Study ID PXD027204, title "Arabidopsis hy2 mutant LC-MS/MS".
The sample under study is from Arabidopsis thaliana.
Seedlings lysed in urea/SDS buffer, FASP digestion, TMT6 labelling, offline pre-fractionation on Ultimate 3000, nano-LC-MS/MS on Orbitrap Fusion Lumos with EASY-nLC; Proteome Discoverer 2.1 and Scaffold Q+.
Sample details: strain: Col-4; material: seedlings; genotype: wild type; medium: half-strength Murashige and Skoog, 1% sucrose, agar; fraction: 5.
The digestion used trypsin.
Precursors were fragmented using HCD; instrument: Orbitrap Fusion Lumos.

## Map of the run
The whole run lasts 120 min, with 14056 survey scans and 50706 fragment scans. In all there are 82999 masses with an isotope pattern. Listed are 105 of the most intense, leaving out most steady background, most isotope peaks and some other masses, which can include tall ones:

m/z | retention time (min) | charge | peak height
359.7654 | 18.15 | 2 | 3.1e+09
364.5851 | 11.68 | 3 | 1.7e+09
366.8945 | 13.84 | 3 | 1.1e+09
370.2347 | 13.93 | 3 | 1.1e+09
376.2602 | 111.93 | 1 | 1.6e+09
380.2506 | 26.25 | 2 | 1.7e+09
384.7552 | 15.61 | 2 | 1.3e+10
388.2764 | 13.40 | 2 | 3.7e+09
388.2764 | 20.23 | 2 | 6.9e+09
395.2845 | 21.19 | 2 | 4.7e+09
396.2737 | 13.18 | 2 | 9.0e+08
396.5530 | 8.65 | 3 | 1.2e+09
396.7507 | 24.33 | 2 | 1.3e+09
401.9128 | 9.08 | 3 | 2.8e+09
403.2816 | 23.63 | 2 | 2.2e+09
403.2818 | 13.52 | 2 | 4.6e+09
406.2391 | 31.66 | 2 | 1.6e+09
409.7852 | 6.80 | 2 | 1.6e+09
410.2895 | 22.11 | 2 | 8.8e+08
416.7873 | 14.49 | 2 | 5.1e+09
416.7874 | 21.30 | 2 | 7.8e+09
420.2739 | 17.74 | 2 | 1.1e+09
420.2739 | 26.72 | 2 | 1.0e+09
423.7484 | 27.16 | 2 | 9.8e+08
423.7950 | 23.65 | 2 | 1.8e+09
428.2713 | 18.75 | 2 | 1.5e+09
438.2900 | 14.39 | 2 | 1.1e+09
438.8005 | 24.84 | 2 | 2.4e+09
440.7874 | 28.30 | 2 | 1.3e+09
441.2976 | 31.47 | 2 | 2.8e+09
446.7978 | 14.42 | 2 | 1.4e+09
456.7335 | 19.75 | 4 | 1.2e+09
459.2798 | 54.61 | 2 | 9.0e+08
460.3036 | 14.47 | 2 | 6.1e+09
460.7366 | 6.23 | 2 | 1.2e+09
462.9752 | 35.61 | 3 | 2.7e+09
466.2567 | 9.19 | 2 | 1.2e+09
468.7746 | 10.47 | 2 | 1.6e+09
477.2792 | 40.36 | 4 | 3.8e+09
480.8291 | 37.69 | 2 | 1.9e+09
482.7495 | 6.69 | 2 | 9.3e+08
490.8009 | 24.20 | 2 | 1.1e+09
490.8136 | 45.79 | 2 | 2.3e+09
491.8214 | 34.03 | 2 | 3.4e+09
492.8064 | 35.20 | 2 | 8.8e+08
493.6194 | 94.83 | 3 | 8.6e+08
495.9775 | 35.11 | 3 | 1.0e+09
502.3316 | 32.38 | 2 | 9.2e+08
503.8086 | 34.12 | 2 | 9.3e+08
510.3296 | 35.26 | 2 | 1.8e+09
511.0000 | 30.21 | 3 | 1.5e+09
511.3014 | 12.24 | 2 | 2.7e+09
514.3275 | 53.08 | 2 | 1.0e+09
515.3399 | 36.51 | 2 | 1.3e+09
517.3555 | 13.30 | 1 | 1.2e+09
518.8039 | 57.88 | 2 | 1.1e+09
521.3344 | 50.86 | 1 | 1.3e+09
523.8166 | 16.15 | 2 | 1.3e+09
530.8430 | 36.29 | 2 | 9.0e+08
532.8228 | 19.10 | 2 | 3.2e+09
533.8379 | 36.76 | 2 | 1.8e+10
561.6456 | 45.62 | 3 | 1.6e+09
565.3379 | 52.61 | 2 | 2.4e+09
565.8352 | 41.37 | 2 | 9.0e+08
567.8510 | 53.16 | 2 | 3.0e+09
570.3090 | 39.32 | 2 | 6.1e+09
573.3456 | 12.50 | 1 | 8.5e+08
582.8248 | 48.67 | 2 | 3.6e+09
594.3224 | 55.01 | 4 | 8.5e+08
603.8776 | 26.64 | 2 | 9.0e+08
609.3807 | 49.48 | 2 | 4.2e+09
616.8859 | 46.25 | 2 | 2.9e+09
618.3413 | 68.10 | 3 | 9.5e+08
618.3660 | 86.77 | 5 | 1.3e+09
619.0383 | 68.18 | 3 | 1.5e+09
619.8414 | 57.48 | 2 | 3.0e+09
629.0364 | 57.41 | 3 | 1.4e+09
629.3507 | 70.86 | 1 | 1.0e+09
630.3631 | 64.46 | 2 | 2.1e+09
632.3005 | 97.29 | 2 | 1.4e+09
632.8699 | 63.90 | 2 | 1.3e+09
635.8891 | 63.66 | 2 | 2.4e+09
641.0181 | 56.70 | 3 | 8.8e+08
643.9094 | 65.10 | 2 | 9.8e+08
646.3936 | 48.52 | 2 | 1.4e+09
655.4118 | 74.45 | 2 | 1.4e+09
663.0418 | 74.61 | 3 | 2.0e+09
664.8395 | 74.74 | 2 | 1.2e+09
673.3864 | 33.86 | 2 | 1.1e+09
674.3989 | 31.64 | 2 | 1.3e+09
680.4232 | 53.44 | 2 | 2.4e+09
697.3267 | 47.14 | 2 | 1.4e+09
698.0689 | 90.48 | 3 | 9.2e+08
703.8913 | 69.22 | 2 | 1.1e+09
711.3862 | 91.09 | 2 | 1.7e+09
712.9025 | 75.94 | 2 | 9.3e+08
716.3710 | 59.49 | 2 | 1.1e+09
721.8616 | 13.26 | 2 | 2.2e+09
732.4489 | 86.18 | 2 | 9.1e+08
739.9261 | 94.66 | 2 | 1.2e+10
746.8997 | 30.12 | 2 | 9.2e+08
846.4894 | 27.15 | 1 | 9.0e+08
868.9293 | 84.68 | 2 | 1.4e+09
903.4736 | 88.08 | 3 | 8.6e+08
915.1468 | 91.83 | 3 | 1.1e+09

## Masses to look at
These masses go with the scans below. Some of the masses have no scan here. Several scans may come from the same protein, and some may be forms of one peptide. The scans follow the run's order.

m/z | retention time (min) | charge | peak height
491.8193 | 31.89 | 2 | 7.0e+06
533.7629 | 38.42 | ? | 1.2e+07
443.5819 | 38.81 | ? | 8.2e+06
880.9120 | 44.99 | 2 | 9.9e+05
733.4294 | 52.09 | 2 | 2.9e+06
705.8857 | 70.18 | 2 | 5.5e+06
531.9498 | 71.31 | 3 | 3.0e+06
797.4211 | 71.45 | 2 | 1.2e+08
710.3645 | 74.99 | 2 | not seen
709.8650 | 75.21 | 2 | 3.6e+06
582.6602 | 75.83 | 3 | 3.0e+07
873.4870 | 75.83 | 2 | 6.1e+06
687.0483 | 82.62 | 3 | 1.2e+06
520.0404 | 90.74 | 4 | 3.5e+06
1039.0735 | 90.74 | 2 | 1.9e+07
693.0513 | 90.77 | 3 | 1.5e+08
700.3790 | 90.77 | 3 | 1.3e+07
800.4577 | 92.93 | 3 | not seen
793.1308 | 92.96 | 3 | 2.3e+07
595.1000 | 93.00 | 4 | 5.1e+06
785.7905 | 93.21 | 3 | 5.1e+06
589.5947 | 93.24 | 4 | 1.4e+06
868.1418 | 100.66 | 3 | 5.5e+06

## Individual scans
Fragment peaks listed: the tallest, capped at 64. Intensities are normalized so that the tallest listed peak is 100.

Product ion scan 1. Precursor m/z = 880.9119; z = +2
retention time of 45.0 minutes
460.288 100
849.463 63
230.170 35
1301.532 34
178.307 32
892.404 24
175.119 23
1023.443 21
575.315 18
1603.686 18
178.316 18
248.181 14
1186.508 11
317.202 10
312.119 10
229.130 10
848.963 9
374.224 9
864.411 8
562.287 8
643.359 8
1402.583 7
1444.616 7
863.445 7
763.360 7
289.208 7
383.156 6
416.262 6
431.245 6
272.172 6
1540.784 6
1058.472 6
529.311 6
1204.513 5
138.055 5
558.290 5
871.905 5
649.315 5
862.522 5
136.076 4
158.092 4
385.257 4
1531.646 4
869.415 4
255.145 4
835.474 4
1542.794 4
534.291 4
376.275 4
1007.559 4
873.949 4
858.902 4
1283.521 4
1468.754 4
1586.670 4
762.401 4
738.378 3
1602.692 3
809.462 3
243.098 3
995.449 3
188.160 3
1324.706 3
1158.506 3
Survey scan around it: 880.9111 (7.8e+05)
Top candidate: [TMT6plex]-SGGMSNEMYN[Deamidated]TIAR, 0.99
Ion assignments: 136.076 (imm(Y)), 158.092 (y1-NH3), 175.119 (y1), 229.130 (y2-NH3), 230.170 (cleaved tag), 289.208 (a1), 317.202 (b1), 374.224 (b2), 431.245 (b3), 460.288 (y4), 534.291 (a4), 558.290 (y5-NH3), 562.287 (b4), 575.315 (y5), 649.315 (b5), 738.378 (y6), 763.360 (b6), 864.411 (a7), 869.415 (y7), 871.905 (prec-H2O^2), 892.404 (b7), 995.449 (a8), 1023.443 (b8), 1158.506 (a9), 1186.508 (b9), 1283.521 (b10-H2O), 1301.532 (b10), 1402.583 (b11), 1444.616 (y13)

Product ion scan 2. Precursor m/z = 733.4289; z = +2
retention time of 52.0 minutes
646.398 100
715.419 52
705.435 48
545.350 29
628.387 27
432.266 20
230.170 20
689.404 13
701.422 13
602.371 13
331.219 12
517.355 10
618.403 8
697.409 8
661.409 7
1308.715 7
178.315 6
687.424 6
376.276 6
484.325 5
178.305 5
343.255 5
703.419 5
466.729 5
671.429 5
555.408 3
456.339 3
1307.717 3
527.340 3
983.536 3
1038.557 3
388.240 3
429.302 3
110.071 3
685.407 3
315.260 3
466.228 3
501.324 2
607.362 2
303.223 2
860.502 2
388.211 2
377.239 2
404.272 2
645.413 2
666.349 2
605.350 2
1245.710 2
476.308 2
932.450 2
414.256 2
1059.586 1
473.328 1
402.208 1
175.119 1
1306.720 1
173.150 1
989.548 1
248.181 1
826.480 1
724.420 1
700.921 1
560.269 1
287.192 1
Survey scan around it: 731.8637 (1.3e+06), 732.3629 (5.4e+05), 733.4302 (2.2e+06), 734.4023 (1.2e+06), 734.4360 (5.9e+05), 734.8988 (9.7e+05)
Top candidate: [TMT6plex]-SAAASSMAALK[TMT6plex], 0.45; else [TMT6plex]-FVEGPVSGSK[TMT6plex] isolated at M+1, 0.15
Different peptides fit this precursor.
Ion assignments (top candidate): 230.170 (cleaved tag), 376.276 (y1), 388.240 (b2), 724.420 (prec-H2O^2), 989.548 (y8-H2O)

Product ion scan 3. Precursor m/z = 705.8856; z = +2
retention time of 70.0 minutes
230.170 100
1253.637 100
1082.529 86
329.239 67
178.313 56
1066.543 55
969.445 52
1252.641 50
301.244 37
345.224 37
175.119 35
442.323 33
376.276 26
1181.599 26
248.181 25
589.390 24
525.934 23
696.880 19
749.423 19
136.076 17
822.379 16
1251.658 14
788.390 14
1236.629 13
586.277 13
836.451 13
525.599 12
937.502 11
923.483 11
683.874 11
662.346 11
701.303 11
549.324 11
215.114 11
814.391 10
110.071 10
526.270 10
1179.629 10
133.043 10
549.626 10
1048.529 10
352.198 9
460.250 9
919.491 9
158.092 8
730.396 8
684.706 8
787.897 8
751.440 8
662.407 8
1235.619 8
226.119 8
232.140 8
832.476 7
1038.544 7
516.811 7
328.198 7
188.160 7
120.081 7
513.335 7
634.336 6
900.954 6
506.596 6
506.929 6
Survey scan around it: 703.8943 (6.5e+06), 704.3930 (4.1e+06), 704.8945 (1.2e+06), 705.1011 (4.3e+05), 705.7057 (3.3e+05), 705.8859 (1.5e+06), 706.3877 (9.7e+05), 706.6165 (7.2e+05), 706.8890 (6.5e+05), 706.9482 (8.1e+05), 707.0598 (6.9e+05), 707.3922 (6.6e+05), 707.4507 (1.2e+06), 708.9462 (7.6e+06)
Top candidate: [TMT6plex]-VLFC[Carbamidomethyl]STEIGR, 0.99
Ion assignments: 120.081 (imm(F)), 133.043 (imm(C(cam))), 158.092 (y1-NH3), 175.119 (y1), 215.114 (y2-NH3), 230.170 (cleaved tag), 232.140 (y2), 301.244 (a1), 328.198 (y3-NH3), 329.239 (b1), 345.224 (y3), 442.323 (b2), 589.390 (b3), 662.346 (y6), 696.880 (prec-H2O^2), 749.423 (b4), 822.379 (y7), 836.451 (b5), 919.491 (b6-H2O), 937.502 (b6), 969.445 (y8), 1038.544 (a7), 1048.529 (b7-H2O), 1066.543 (b7), 1082.529 (y9), 1179.629 (b8)

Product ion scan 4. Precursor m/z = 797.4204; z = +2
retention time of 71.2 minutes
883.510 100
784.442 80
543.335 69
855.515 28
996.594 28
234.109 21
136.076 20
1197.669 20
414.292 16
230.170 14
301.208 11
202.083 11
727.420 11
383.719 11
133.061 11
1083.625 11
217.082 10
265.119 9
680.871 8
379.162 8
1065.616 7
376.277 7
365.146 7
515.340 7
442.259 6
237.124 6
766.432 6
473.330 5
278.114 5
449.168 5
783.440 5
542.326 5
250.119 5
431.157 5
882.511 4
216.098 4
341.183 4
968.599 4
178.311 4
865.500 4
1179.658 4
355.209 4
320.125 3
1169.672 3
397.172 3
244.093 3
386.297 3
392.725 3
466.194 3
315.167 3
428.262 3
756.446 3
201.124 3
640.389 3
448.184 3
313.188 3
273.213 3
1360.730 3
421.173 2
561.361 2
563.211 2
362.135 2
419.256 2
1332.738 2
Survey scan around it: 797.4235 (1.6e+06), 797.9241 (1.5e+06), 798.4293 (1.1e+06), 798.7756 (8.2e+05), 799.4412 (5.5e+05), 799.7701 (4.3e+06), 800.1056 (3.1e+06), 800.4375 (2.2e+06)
Top candidate: [TMT6plex]-ALEPSGVISNYTN, 0.99
Ion assignments: 133.061 (y1), 136.076 (imm(Y)), 201.124 (int(IS)), 202.083 (int(SN)), 216.098 (y2-H2O), 217.082 (y2-NH3), 230.170 (cleaved tag), 234.109 (y2), 237.124 (int(YT-CO)), 250.119 (int(NY-CO)), 265.119 (int(YT)), 273.213 (a1), 278.114 (int(NY)), 301.208 (b1), 315.167 (int(ISN)), 341.183 (int(PSGV)), 365.146 (int(SNY)), 379.162 (y3-H2O), 386.297 (a2), 397.172 (y3), 414.292 (b2), 466.194 (int(SNYT)), 515.340 (a3), 543.335 (b3), 640.389 (b4), 727.420 (b5), 756.446 (a6), 766.432 (b6-H2O), 784.442 (b6), 855.515 (a7), 865.500 (b7-H2O), 883.510 (b7), 968.599 (a8), 996.594 (b8), 1065.616 (b9-H2O), 1083.625 (b9), 1169.672 (a10), 1179.658 (b10-H2O), 1197.669 (b10), 1332.738 (a11), 1360.730 (b11)

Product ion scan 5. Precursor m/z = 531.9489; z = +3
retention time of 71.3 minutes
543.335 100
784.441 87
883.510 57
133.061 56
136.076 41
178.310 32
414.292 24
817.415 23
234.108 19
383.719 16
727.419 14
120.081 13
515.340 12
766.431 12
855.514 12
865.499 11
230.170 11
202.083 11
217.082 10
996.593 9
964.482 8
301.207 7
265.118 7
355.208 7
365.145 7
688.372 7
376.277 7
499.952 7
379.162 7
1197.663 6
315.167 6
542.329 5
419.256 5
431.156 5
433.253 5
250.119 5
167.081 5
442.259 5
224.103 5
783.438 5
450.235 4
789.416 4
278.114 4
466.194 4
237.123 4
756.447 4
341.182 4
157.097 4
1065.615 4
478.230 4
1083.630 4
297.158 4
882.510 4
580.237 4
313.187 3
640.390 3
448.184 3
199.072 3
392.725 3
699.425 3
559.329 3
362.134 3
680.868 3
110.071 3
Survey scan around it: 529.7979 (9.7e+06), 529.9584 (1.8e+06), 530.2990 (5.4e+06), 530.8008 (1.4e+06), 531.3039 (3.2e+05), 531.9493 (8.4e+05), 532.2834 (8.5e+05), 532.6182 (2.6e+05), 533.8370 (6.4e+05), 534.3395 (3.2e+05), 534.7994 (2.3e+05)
Same neutral mass as scan 4, at another charge and at about the same time. The peaks in common include scan 4's b5, b6, b7, b8, b9, b10, y1 and y2.
Top candidate: [TMT6plex]-ALEPSGVISNYTN, 0.99
Ion assignments: 133.061 (y1), 136.076 (imm(Y)), 157.097 (int(GV)), 202.083 (int(SN)), 217.082 (y2-NH3), 230.170 (cleaved tag), 234.108 (y2), 237.123 (int(YT-CO)), 250.119 (int(NY-CO)), 265.118 (int(YT)), 278.114 (int(NY)), 297.158 (int(ISN-H2O)), 301.207 (b1), 315.167 (int(ISN)), 341.182 (int(PSGV)), 365.145 (int(SNY)), 379.162 (y3-H2O), 414.292 (b2), 466.194 (int(SNYT)), 478.230 (int(ISNY)), 515.340 (a3), 543.335 (b3), 580.237 (y5-H2O), 640.390 (b4), 699.425 (a5), 727.419 (b5), 756.447 (a6), 766.431 (b6-H2O), 784.441 (b6), 855.514 (a7), 865.499 (b7-H2O), 883.510 (b7), 996.593 (b8), 1065.615 (b9-H2O), 1083.630 (b9), 1197.663 (b10)

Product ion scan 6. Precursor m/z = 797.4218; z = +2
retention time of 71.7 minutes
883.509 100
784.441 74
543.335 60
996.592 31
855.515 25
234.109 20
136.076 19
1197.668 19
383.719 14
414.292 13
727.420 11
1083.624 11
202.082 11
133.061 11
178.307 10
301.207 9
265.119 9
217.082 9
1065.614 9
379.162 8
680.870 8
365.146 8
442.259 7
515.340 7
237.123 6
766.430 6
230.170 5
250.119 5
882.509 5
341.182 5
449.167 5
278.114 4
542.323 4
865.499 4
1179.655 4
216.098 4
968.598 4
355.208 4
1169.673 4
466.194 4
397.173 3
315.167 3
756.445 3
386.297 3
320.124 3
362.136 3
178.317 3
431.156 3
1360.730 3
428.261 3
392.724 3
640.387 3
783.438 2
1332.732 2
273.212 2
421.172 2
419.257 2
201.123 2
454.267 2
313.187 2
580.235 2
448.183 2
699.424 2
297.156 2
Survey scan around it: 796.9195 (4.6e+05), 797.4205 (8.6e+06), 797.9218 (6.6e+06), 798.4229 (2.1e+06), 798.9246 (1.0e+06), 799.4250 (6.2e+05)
Same precursor as scan 4. Recurring here: scan 4's b7, b8, b9, b10, b11, y1, y2 and y3.
Top candidate: [TMT6plex]-ALEPSGVISNYTN, 0.99
Ion assignments: 133.061 (y1), 136.076 (imm(Y)), 201.123 (int(IS)), 202.082 (int(SN)), 216.098 (y2-H2O), 217.082 (y2-NH3), 230.170 (cleaved tag), 234.109 (y2), 237.123 (int(YT-CO)), 250.119 (int(NY-CO)), 265.119 (int(YT)), 273.212 (a1), 278.114 (int(NY)), 297.156 (int(ISN-H2O)), 301.207 (b1), 315.167 (int(ISN)), 341.182 (int(PSGV)), 365.146 (int(SNY)), 379.162 (y3-H2O), 386.297 (a2), 397.173 (y3), 414.292 (b2), 454.267 (int(PSGVI)), 466.194 (int(SNYT)), 515.340 (a3), 543.335 (b3), 580.235 (y5-H2O), 640.387 (b4), 699.424 (a5), 727.420 (b5), 756.445 (a6), 766.430 (b6-H2O), 784.441 (b6), 855.515 (a7), 865.499 (b7-H2O), 883.509 (b7), 968.598 (a8), 996.592 (b8), 1065.614 (b9-H2O), 1083.624 (b9), 1169.673 (a10), 1179.655 (b10-H2O), 1197.668 (b10), 1332.732 (a11), 1360.730 (b11)

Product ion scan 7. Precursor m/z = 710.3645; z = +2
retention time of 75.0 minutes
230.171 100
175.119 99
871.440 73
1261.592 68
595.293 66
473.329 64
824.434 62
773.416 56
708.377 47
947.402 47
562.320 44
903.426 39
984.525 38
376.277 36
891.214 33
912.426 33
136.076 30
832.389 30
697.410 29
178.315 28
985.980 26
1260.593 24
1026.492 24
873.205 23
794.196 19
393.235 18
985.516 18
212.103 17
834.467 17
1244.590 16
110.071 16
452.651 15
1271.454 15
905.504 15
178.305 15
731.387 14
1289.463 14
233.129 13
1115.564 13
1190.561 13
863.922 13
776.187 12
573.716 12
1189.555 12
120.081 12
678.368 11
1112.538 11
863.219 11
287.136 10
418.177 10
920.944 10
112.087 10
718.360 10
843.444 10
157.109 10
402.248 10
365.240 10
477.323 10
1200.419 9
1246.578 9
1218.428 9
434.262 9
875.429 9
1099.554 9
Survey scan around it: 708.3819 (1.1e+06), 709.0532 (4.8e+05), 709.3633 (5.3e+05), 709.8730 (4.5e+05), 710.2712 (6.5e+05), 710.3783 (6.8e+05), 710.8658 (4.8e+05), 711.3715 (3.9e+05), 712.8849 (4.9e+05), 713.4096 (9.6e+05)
Top candidate: [TMT6plex]-YSDLYLMER isolated at M+1, 0.99
Ion assignments: 112.087 (imm(R-NH3)), 136.076 (imm(Y)), 157.109 (y1-H2O), 175.119 (y1), 230.171 (cleaved tag), 287.136 (y2-NH3), 365.240 (a1), 393.235 (b1), 418.177 (y3-NH3), 595.293 (b3), 708.377 (b4), 824.434 (y6), 843.444 (a5), 871.440 (b5), 984.525 (b6), 1026.492 (y8), 1115.564 (b7)

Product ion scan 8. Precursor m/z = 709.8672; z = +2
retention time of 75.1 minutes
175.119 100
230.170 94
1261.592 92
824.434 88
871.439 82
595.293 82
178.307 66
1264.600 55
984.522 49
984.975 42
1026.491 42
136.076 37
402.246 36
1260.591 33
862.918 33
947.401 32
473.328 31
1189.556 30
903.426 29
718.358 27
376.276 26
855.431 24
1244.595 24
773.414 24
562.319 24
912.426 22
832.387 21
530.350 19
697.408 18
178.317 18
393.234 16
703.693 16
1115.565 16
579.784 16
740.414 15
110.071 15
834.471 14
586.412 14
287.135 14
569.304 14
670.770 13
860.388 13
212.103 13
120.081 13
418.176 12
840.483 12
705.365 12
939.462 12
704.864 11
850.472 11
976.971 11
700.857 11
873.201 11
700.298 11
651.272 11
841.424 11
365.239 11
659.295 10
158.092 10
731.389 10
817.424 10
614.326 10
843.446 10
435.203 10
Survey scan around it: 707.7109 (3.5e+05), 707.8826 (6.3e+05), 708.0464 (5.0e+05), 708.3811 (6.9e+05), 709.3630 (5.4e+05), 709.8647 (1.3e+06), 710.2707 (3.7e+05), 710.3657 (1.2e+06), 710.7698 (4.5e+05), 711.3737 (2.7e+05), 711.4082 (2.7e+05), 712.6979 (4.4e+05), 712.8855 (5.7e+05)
Top candidate: [TMT6plex]-YSDLYLMER, 0.99
Ion assignments: 136.076 (imm(Y)), 158.092 (y1-NH3), 175.119 (y1), 230.170 (cleaved tag), 287.135 (y2-NH3), 365.239 (a1), 393.234 (b1), 418.176 (y3-NH3), 435.203 (y3), 595.293 (b3), 700.857 (prec-H2O^2), 824.434 (y6), 843.446 (a5), 871.439 (b5), 939.462 (y7), 984.522 (b6), 1026.491 (y8), 1115.565 (b7)

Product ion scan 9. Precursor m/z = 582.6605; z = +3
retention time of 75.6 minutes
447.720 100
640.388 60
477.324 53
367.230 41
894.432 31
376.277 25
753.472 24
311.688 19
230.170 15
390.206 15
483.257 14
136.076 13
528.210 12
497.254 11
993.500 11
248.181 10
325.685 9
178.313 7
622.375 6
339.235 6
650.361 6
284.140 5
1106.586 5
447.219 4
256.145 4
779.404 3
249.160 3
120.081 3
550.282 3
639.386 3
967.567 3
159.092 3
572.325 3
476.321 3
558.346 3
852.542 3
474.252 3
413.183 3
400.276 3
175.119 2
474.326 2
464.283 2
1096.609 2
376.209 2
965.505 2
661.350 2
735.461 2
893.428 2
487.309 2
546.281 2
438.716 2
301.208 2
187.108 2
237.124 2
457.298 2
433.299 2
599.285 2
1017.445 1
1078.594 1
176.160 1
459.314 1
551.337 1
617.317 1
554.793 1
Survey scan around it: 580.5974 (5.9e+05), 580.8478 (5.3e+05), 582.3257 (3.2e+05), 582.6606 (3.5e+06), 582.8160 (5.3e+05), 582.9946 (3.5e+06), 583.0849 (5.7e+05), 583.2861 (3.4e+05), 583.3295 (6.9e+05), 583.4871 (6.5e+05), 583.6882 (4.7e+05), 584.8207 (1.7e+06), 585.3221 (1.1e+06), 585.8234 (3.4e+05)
Top candidate: [TMT6plex]-HPWEDVLYTK[TMT6plex], 0.99
Ion assignments: 136.076 (imm(Y)), 159.092 (imm(W)), 230.170 (cleaved tag), 256.145 (int(PW-CO)), 284.140 (int(PW)), 325.685 (b3^2), 339.235 (a1), 367.230 (b1), 376.277 (y1), 390.206 (b4^2), 413.183 (int(PWE)), 438.716 (b5-H2O^2), 447.720 (b5^2), 459.314 (y2-H2O), 464.283 (b2), 477.324 (y2), 497.254 (b6^2), 528.210 (int(PWED)), 622.375 (y3-H2O), 640.388 (y3), 650.361 (b3), 735.461 (y4-H2O), 753.472 (y4), 779.404 (b4), 852.542 (y5), 894.432 (b5), 965.505 (a6), 967.567 (y6), 993.500 (b6), 1078.594 (y7-H2O), 1096.609 (y7), 1106.586 (b7)

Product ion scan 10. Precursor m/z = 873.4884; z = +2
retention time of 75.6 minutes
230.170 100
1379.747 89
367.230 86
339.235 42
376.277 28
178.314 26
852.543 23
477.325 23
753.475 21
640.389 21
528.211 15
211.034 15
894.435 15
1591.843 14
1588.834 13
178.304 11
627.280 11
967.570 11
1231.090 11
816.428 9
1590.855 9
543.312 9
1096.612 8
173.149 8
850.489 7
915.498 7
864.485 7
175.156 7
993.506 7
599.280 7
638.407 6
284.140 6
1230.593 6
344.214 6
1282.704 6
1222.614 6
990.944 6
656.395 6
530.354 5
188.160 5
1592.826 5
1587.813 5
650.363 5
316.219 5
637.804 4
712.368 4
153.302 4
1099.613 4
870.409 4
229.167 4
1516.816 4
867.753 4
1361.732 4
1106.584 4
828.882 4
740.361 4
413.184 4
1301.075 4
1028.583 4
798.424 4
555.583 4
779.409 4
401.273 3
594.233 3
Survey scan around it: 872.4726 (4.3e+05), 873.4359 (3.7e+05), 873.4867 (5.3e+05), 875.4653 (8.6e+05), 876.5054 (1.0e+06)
The same neutral mass as scan 9, in a different charge state and at about the same time. Recurring here: scan 9's b7, y1, y2, y3, y4, y5, y6 and y7.
Top candidate: [TMT6plex]-HPWEDVLYTK[TMT6plex], 0.99
Ion assignments: 230.170 (cleaved tag), 284.140 (int(PW)), 339.235 (a1), 367.230 (b1), 376.277 (y1), 413.184 (int(PWE)), 477.325 (y2), 528.211 (int(PWED)), 627.280 (int(PWEDV)), 640.389 (y3), 650.363 (b3), 740.361 (int(PWEDVL)), 753.475 (y4), 779.409 (b4), 852.543 (y5), 864.485 (prec-H2O^2), 894.435 (b5), 967.570 (y6), 993.506 (b6), 1096.612 (y7), 1106.584 (b7), 1282.704 (y8), 1361.732 (y9-H2O), 1379.747 (y9)

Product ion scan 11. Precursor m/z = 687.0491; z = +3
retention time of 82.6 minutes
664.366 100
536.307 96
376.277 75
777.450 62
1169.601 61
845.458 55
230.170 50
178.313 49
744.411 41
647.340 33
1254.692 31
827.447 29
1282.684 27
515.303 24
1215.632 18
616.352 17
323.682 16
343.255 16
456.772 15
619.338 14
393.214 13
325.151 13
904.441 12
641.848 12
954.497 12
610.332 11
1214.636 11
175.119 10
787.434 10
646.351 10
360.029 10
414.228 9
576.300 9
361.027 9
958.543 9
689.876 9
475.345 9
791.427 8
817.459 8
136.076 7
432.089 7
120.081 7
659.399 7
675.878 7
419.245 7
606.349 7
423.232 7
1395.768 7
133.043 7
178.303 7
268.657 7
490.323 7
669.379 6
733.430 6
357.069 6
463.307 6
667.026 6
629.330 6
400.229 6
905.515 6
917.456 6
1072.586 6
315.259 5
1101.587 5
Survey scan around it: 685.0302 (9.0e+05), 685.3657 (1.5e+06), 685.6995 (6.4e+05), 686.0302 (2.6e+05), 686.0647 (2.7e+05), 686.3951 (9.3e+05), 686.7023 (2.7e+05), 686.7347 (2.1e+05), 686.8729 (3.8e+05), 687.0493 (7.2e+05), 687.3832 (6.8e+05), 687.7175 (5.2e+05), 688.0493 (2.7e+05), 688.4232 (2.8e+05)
Top candidate: no peptide assigned

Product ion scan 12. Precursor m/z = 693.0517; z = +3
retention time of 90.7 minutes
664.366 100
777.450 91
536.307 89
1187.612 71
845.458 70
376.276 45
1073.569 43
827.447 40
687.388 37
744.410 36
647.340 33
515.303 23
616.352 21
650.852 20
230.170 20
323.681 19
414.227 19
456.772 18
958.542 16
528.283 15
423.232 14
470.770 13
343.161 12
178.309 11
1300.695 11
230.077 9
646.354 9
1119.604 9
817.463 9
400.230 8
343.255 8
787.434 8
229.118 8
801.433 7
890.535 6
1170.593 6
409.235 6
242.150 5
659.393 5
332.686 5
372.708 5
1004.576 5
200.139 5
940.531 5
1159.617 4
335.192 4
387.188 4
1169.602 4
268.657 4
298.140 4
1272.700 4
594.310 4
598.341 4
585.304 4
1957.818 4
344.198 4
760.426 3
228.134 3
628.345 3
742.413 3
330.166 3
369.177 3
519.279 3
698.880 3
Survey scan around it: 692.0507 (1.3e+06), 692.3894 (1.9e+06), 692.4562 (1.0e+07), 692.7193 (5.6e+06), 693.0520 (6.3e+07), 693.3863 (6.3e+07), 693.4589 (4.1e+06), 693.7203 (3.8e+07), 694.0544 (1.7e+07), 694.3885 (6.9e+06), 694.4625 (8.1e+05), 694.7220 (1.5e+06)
Top candidate: [TMT6plex]-IGDTAGTIDNIIQC[Carbamidomethyl]K[TMT6plex], 0.99
Ion assignments: 200.139 (int(NI-CO)), 228.134 (int(NI)), 229.118 (int(ID)), 230.077 (int(DN)), 230.170 (cleaved tag), 242.150 (int(IQ)), 268.657 (y2^2), 330.166 (int(TID)), 332.686 (y3^2), 343.161 (int(IDN)), 343.255 (b1), 376.276 (y1), 387.188 (int(GTID)), 515.303 (b3), 519.279 (y2-NH3), 536.307 (y2), 598.341 (b4-H2O), 616.352 (b4), 646.354 (y3-H2O), 647.340 (y3-NH3), 659.393 (a5), 664.366 (y3), 687.388 (b5), 744.410 (b6), 760.426 (y4-NH3), 777.450 (y4), 817.463 (a7), 827.447 (b7-H2O), 845.458 (b7), 890.535 (y5), 940.531 (b8-H2O), 958.542 (b8), 1004.576 (y6), 1073.569 (b9), 1119.604 (y7), 1159.617 (a10), 1169.602 (b10-H2O), 1170.593 (b10-NH3), 1187.612 (b10), 1272.700 (a11), 1300.695 (b11)

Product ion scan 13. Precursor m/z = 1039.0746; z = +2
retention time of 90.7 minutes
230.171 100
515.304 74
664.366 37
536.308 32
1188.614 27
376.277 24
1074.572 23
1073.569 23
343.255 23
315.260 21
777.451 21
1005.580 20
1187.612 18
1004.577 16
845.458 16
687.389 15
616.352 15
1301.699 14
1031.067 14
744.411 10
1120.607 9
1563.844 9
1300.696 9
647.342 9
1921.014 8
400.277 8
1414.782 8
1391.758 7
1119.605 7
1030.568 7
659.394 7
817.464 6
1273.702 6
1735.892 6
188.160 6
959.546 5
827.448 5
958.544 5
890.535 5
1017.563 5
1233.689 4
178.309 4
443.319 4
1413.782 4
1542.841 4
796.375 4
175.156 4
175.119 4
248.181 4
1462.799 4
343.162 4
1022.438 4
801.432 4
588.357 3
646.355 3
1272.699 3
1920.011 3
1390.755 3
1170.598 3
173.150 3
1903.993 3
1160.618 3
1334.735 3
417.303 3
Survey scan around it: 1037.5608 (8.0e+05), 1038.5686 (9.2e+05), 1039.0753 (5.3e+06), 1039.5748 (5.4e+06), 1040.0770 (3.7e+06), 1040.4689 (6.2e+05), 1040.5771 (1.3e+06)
Same neutral mass as scan 12, at another charge and at about the same time. The peaks in common include that scan's b11, y1, y2, y3, y4, y5, y6 and y7.
Top candidate: [TMT6plex]-IGDTAGTIDNIIQC[Carbamidomethyl]K[TMT6plex], 0.99
Ion assignments: 230.171 (cleaved tag), 315.260 (a1), 343.162 (int(IDN)), 343.255 (b1), 376.277 (y1), 400.277 (b2), 515.304 (b3), 536.308 (y2), 588.357 (a4), 616.352 (b4), 646.355 (y3-H2O), 647.342 (y3-NH3), 659.394 (a5), 664.366 (y3), 687.389 (b5), 744.411 (b6), 777.451 (y4), 817.464 (a7), 827.448 (b7-H2O), 845.458 (b7), 890.535 (y5), 958.544 (b8), 959.546 (b8 M+1), 1004.577 (y6), 1005.580 (y6 M+1), 1030.568 (prec-NH3^2), 1031.067 (prec-NH3^2 M+1), 1073.569 (b9), 1074.572 (b9 M+1), 1119.605 (y7), 1120.607 (y7 M+1), 1187.612 (b10), 1272.699 (a11), 1300.696 (b11), 1301.699 (b11 M+1), 1390.755 (y10), 1413.782 (b12)

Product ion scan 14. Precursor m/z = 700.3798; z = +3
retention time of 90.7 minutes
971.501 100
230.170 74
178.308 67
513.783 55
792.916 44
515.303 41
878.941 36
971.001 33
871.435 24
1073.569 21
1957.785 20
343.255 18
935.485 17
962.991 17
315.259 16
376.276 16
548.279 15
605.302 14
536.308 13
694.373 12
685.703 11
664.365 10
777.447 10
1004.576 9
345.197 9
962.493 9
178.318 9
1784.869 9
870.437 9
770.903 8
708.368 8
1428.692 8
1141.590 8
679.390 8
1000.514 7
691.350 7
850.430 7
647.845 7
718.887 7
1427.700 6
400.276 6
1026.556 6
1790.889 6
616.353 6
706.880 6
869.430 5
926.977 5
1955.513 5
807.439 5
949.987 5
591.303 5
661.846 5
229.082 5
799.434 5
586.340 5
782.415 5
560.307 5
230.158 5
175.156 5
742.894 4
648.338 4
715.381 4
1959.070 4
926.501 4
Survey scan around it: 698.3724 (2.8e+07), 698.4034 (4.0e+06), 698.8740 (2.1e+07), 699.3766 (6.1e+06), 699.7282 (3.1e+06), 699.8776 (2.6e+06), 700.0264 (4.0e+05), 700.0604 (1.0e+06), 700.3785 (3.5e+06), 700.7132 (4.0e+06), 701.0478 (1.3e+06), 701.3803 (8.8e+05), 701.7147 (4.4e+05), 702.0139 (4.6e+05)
Top candidate: none found

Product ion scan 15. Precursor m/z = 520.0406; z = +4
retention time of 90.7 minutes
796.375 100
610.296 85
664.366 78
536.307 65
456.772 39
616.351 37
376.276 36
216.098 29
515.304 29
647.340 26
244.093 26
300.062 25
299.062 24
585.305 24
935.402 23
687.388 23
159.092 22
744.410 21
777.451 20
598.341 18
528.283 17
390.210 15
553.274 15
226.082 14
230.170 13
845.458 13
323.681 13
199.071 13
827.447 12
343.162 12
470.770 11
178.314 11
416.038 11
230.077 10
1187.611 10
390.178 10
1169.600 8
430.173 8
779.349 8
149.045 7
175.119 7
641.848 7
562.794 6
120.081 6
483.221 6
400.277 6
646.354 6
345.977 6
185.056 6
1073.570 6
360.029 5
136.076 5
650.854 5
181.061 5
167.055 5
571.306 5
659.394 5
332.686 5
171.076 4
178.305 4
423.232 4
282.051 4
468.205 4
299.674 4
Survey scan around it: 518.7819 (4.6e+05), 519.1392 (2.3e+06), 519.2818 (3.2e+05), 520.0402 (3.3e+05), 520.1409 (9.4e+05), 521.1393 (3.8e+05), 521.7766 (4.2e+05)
Same neutral mass as scan 12, at another charge and at about the same time. Recurring here: scan 12's b7, b9, b10, y1, y2, y3, y3^2 and y4.
Top candidate: [TMT6plex]-IGDTAGTIDNIIQC[Carbamidomethyl]K[TMT6plex], 0.99
Ion assignments: 230.170 (cleaved tag), 332.686 (y3^2), 343.162 (int(IDN)), 376.276 (y1), 400.277 (b2), 515.304 (b3), 536.307 (y2), 598.341 (b4-H2O), 616.351 (b4), 646.354 (y3-H2O), 647.340 (y3-NH3), 659.394 (a5), 664.366 (y3), 687.388 (b5), 744.410 (b6), 777.451 (y4), 827.447 (b7-H2O), 845.458 (b7), 1073.570 (b9), 1169.600 (b10-H2O), 1187.611 (b10)

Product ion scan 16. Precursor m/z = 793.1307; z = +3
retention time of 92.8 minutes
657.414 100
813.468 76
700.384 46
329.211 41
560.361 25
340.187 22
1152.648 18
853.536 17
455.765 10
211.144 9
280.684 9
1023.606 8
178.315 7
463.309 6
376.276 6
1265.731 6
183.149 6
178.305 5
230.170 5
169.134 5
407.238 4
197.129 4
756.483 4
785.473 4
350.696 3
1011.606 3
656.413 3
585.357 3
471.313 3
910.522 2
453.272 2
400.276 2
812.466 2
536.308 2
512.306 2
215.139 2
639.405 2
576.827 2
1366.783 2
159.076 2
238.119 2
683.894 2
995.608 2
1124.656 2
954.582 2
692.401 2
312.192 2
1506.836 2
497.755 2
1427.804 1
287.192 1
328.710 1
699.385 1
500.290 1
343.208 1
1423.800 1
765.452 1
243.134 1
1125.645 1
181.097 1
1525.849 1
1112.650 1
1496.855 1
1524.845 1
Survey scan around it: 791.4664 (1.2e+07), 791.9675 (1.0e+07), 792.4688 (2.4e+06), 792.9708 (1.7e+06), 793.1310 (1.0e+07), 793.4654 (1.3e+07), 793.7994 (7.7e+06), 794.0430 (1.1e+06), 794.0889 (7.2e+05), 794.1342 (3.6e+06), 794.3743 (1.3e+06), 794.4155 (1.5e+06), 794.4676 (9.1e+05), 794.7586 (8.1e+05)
Top candidate: [TMT6plex]-GLANDLPLELTGTPVPPSK[TMT6plex], 0.99
Ion assignments: 159.076 (int(TG)), 169.134 (int(PV-CO)), 183.149 (int(LP-CO)), 197.129 (int(PV)), 211.144 (int(LP)), 215.139 (int(LT)), 230.170 (cleaved tag), 243.134 (int(LE)), 280.684 (y3^2), 287.192 (b1), 329.211 (y4^2), 340.187 (int(PLE)), 376.276 (y1), 400.276 (b2), 453.272 (int(LPLE)), 463.309 (y2), 471.313 (b3), 560.361 (y3), 585.357 (b4), 639.405 (y4-H2O), 657.414 (y4), 700.384 (b5), 756.483 (y5), 785.473 (a6), 813.468 (b6), 853.536 (y6), 910.522 (b7), 954.582 (y7), 995.608 (a8), 1011.606 (y8), 1023.606 (b8), 1112.650 (y9), 1124.656 (a9), 1152.648 (b9), 1265.731 (b10), 1366.783 (b11), 1423.800 (b12), 1496.855 (a13), 1506.836 (b13-H2O), 1524.845 (b13), 1525.849 (b13 M+1)

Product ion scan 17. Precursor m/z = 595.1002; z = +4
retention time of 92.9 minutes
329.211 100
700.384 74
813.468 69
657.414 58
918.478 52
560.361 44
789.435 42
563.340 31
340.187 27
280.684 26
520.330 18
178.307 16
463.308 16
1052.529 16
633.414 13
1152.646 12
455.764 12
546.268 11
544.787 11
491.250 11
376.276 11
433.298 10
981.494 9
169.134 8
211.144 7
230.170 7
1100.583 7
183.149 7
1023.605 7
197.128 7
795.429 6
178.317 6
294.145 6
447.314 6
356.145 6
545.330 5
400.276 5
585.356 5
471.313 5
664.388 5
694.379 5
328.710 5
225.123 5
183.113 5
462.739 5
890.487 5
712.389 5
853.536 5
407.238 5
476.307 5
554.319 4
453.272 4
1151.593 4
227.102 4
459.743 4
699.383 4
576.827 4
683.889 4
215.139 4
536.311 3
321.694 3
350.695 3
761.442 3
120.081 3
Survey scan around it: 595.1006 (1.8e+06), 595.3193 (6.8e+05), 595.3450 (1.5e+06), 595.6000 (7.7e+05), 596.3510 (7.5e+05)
Same neutral mass as scan 16, in a different charge state and at about the same time. Shared peaks include scan 16's b9, y1, y2, y3, y3^2, y4, y4^2 and y6.
Top candidate: [TMT6plex]-GLANDLPLELTGTPVPPSK[TMT6plex], 0.99
Ion assignments: 169.134 (int(PV-CO)), 183.149 (int(LP-CO)), 197.128 (int(PV)), 211.144 (int(LP)), 215.139 (int(LT)), 230.170 (cleaved tag), 280.684 (y3^2), 329.211 (y4^2), 340.187 (int(PLE)), 376.276 (y1), 400.276 (b2), 453.272 (int(LPLE)), 463.308 (y2), 471.313 (b3), 554.319 (int(PLELT)), 560.361 (y3), 585.356 (b4), 657.414 (y4), 700.384 (b5), 813.468 (b6), 853.536 (y6), 1023.605 (b8), 1152.646 (b9)
Looks chimeric with: [TMT6plex]-YLASMEGAVLSGK[TMT6plex] (3+), giving 433.298 (y2), 520.330 (y3), 633.414 (y4), 664.388 (b4), 795.429 (b5), 981.494 (b7), 1052.529 (b8), 1151.593 (b9)

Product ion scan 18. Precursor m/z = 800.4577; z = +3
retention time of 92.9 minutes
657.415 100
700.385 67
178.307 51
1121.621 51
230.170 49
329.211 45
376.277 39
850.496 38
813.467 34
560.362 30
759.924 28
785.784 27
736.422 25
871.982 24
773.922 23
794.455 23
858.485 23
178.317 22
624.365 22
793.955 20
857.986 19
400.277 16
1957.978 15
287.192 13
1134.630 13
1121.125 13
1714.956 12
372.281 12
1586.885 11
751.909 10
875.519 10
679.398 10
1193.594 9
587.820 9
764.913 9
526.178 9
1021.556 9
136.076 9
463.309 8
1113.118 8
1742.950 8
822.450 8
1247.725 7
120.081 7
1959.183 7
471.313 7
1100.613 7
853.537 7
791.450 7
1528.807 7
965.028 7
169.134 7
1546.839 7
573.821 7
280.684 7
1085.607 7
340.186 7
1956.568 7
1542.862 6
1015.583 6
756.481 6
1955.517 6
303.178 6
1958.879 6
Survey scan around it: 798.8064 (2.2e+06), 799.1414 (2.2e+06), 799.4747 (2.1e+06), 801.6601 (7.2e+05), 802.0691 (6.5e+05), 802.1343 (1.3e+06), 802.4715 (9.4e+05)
Top candidate: none found

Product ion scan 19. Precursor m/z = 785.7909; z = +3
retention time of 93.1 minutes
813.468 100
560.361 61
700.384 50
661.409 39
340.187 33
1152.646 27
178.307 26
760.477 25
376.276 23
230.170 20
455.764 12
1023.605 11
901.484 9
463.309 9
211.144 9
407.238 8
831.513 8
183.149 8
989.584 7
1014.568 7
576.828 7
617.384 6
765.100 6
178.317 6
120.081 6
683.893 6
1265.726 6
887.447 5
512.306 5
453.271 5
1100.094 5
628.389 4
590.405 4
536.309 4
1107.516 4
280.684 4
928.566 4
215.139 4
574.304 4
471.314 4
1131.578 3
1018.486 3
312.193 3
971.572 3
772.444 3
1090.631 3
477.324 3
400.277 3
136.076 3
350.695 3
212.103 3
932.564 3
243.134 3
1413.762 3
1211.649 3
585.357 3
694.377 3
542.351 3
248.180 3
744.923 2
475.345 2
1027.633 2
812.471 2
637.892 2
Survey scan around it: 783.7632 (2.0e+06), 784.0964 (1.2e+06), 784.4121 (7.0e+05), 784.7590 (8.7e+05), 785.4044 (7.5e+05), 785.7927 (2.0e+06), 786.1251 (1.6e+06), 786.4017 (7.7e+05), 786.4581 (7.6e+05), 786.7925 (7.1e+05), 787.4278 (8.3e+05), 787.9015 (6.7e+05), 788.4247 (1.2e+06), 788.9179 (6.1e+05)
Top candidate: [TMT6plex]-GLANDLPLELTGTAVTPSK[TMT6plex], 0.99
Ion assignments: 183.149 (int(LP-CO)), 211.144 (int(LP)), 215.139 (int(LT)), 230.170 (cleaved tag), 243.134 (int(LE)), 280.684 (y3^2), 340.187 (int(PLE)), 376.276 (y1), 400.277 (b2), 453.271 (int(LPLE)), 463.309 (y2), 471.314 (b3), 542.351 (y3-H2O), 560.361 (y3), 585.357 (b4), 661.409 (y4), 700.384 (b5), 760.477 (y5), 813.468 (b6), 831.513 (y6), 932.564 (y7), 971.572 (y8-H2O), 989.584 (y8), 1023.605 (b8), 1090.631 (y9), 1152.646 (b9), 1265.726 (b10)

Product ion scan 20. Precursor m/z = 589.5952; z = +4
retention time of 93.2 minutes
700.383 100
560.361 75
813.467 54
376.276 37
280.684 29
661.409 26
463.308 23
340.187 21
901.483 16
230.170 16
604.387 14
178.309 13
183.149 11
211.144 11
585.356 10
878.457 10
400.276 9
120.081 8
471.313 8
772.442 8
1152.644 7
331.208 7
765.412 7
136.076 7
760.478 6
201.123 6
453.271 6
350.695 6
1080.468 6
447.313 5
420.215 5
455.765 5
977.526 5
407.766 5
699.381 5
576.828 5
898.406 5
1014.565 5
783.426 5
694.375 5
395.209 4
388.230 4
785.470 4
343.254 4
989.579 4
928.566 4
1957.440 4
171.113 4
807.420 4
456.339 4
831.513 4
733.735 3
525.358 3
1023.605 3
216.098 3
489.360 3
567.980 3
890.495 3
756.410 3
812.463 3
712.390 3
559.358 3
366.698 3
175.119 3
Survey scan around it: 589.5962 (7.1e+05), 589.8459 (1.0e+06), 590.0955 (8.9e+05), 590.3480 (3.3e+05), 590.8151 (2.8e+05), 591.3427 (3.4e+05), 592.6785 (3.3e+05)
The same neutral mass as scan 19, in a different charge state and at about the same time. Shared peaks include scan 19's y1, y2, y3, y3^2, y4, y5, y6 and y8.
Top candidate: [TMT6plex]-GLANDLPLELTGTAVTPSK[TMT6plex], 0.99
Ion assignments: 171.113 (int(AV)), 183.149 (int(LP-CO)), 201.123 (int(VT)), 211.144 (int(LP)), 230.170 (cleaved tag), 280.684 (y3^2), 331.208 (y4^2), 340.187 (int(PLE)), 376.276 (y1), 400.276 (b2), 453.271 (int(LPLE)), 463.308 (y2), 471.313 (b3), 560.361 (y3), 585.356 (b4), 661.409 (y4), 700.383 (b5), 760.478 (y5), 785.470 (a6), 813.467 (b6), 831.513 (y6), 989.579 (y8), 1023.605 (b8), 1152.644 (b9)

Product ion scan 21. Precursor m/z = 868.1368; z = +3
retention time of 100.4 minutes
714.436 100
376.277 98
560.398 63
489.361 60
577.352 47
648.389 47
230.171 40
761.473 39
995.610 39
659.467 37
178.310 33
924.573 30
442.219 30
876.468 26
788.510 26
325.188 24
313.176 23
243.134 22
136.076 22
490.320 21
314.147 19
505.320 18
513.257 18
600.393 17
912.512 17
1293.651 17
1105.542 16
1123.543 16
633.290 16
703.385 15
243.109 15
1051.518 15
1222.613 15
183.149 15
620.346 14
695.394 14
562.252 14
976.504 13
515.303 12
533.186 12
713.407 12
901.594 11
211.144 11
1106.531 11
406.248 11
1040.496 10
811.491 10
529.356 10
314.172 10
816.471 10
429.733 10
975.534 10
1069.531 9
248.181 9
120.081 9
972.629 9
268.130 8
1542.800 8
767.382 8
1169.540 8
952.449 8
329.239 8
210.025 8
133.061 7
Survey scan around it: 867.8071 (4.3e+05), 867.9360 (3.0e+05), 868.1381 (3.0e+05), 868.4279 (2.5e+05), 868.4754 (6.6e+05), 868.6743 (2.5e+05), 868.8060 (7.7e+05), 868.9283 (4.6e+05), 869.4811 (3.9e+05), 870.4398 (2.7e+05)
Top candidate: NQALQDAGATVPTSFEALEVAIK[TMT6plex], 0.90
Ion assignments: 120.081 (imm(F)), 230.171 (cleaved tag), 243.109 (b2), 314.147 (b3), 314.172 (int(EAL)), 376.277 (y1), 489.361 (y2), 560.398 (y3), 562.252 (int(PTSFE)), 633.290 (int(PTSFEA)), 659.467 (y4), 788.510 (y5), 901.594 (y6), 952.449 (b10-H2O), 972.629 (y7), 1051.518 (b11-H2O), 1069.531 (b11)
Looks chimeric with: [TMT6plex]-VLSANPLAPLNIEC[Carbamidomethyl]LM[Oxidation]DEK[TMT6plex] (3+), giving 505.320 (y2), 529.356 (b3), 600.393 (b4), 620.346 (y3), 714.436 (b5), 767.382 (y4), 811.491 (b6), 924.573 (b7), 995.610 (b8), 1040.496 (y6), 1169.540 (y7)

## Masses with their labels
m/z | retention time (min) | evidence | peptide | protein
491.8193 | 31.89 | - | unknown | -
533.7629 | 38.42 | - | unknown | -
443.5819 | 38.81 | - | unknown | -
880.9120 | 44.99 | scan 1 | [TMT6plex]-SGGMSNEMYN[Deamidated]TIAR | ACLB-1
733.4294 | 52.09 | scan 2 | [TMT6plex]-SAAASSMAALK[TMT6plex] (only a guess) | ACLB-1 (or a close relative), if the peptide is right
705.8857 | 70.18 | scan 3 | [TMT6plex]-VLFC[Carbamidomethyl]STEIGR | PEX22
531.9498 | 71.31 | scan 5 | [TMT6plex]-ALEPSGVISNYTN | AOC2
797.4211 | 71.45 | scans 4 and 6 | [TMT6plex]-ALEPSGVISNYTN | AOC2
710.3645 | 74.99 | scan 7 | [TMT6plex]-YSDLYLMER isolated at M+1 | PEX22
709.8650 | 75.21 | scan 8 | [TMT6plex]-YSDLYLMER | PEX22
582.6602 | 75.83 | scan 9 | [TMT6plex]-HPWEDVLYTK[TMT6plex] | ACLB-1 (or a close relative)
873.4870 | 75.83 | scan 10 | [TMT6plex]-HPWEDVLYTK[TMT6plex] | ACLB-1 (or a close relative)
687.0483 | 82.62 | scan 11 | unknown | -
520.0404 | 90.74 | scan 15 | [TMT6plex]-IGDTAGTIDNIIQC[Carbamidomethyl]K[TMT6plex] | ACLB-1 (or a close relative)
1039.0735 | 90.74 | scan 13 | [TMT6plex]-IGDTAGTIDNIIQC[Carbamidomethyl]K[TMT6plex] | ACLB-1 (or a close relative)
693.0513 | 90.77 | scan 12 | [TMT6plex]-IGDTAGTIDNIIQC[Carbamidomethyl]K[TMT6plex] | ACLB-1 (or a close relative)
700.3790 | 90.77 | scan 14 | unknown | -
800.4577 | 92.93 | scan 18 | unknown | -
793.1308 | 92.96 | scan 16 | [TMT6plex]-GLANDLPLELTGTPVPPSK[TMT6plex] | AOC2
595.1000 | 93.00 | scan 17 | [TMT6plex]-GLANDLPLELTGTPVPPSK[TMT6plex] | AOC2
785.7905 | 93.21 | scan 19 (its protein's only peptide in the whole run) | [TMT6plex]-GLANDLPLELTGTAVTPSK[TMT6plex] | AOC3 (rests on one peptide)
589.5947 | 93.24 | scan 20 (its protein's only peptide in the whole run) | [TMT6plex]-GLANDLPLELTGTAVTPSK[TMT6plex] | AOC3 (rests on one peptide)
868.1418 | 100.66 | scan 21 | NQALQDAGATVPTSFEALEVAIK[TMT6plex] | ACLB-1

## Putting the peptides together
- Scans 1, 9, 10, 12, 13, 15 and 21: 4 peptides of ATP-citrate synthase beta chain protein 1 (ACLB-1, Q9C522). These scans cover residues 149-163, 176-189, 289-311 and 599-608 of its 608 residues. 2 of the peptides could also come from a close relative. Scan 2 may belong here too.
- Scans 3, 7 and 8: 2 peptides of Peroxisome biogenesis protein 22 (PEX22, Q9LSX7). These scans cover residues 178-186 and 216-225 of its 283 residues.
- Scans 4, 5, 6, 16 and 17: 2 peptides of Allene oxide cyclase 2, chloroplastic (AOC2, Q9LS02). These scans cover residues 213-231 and 241-253 of its 253 residues.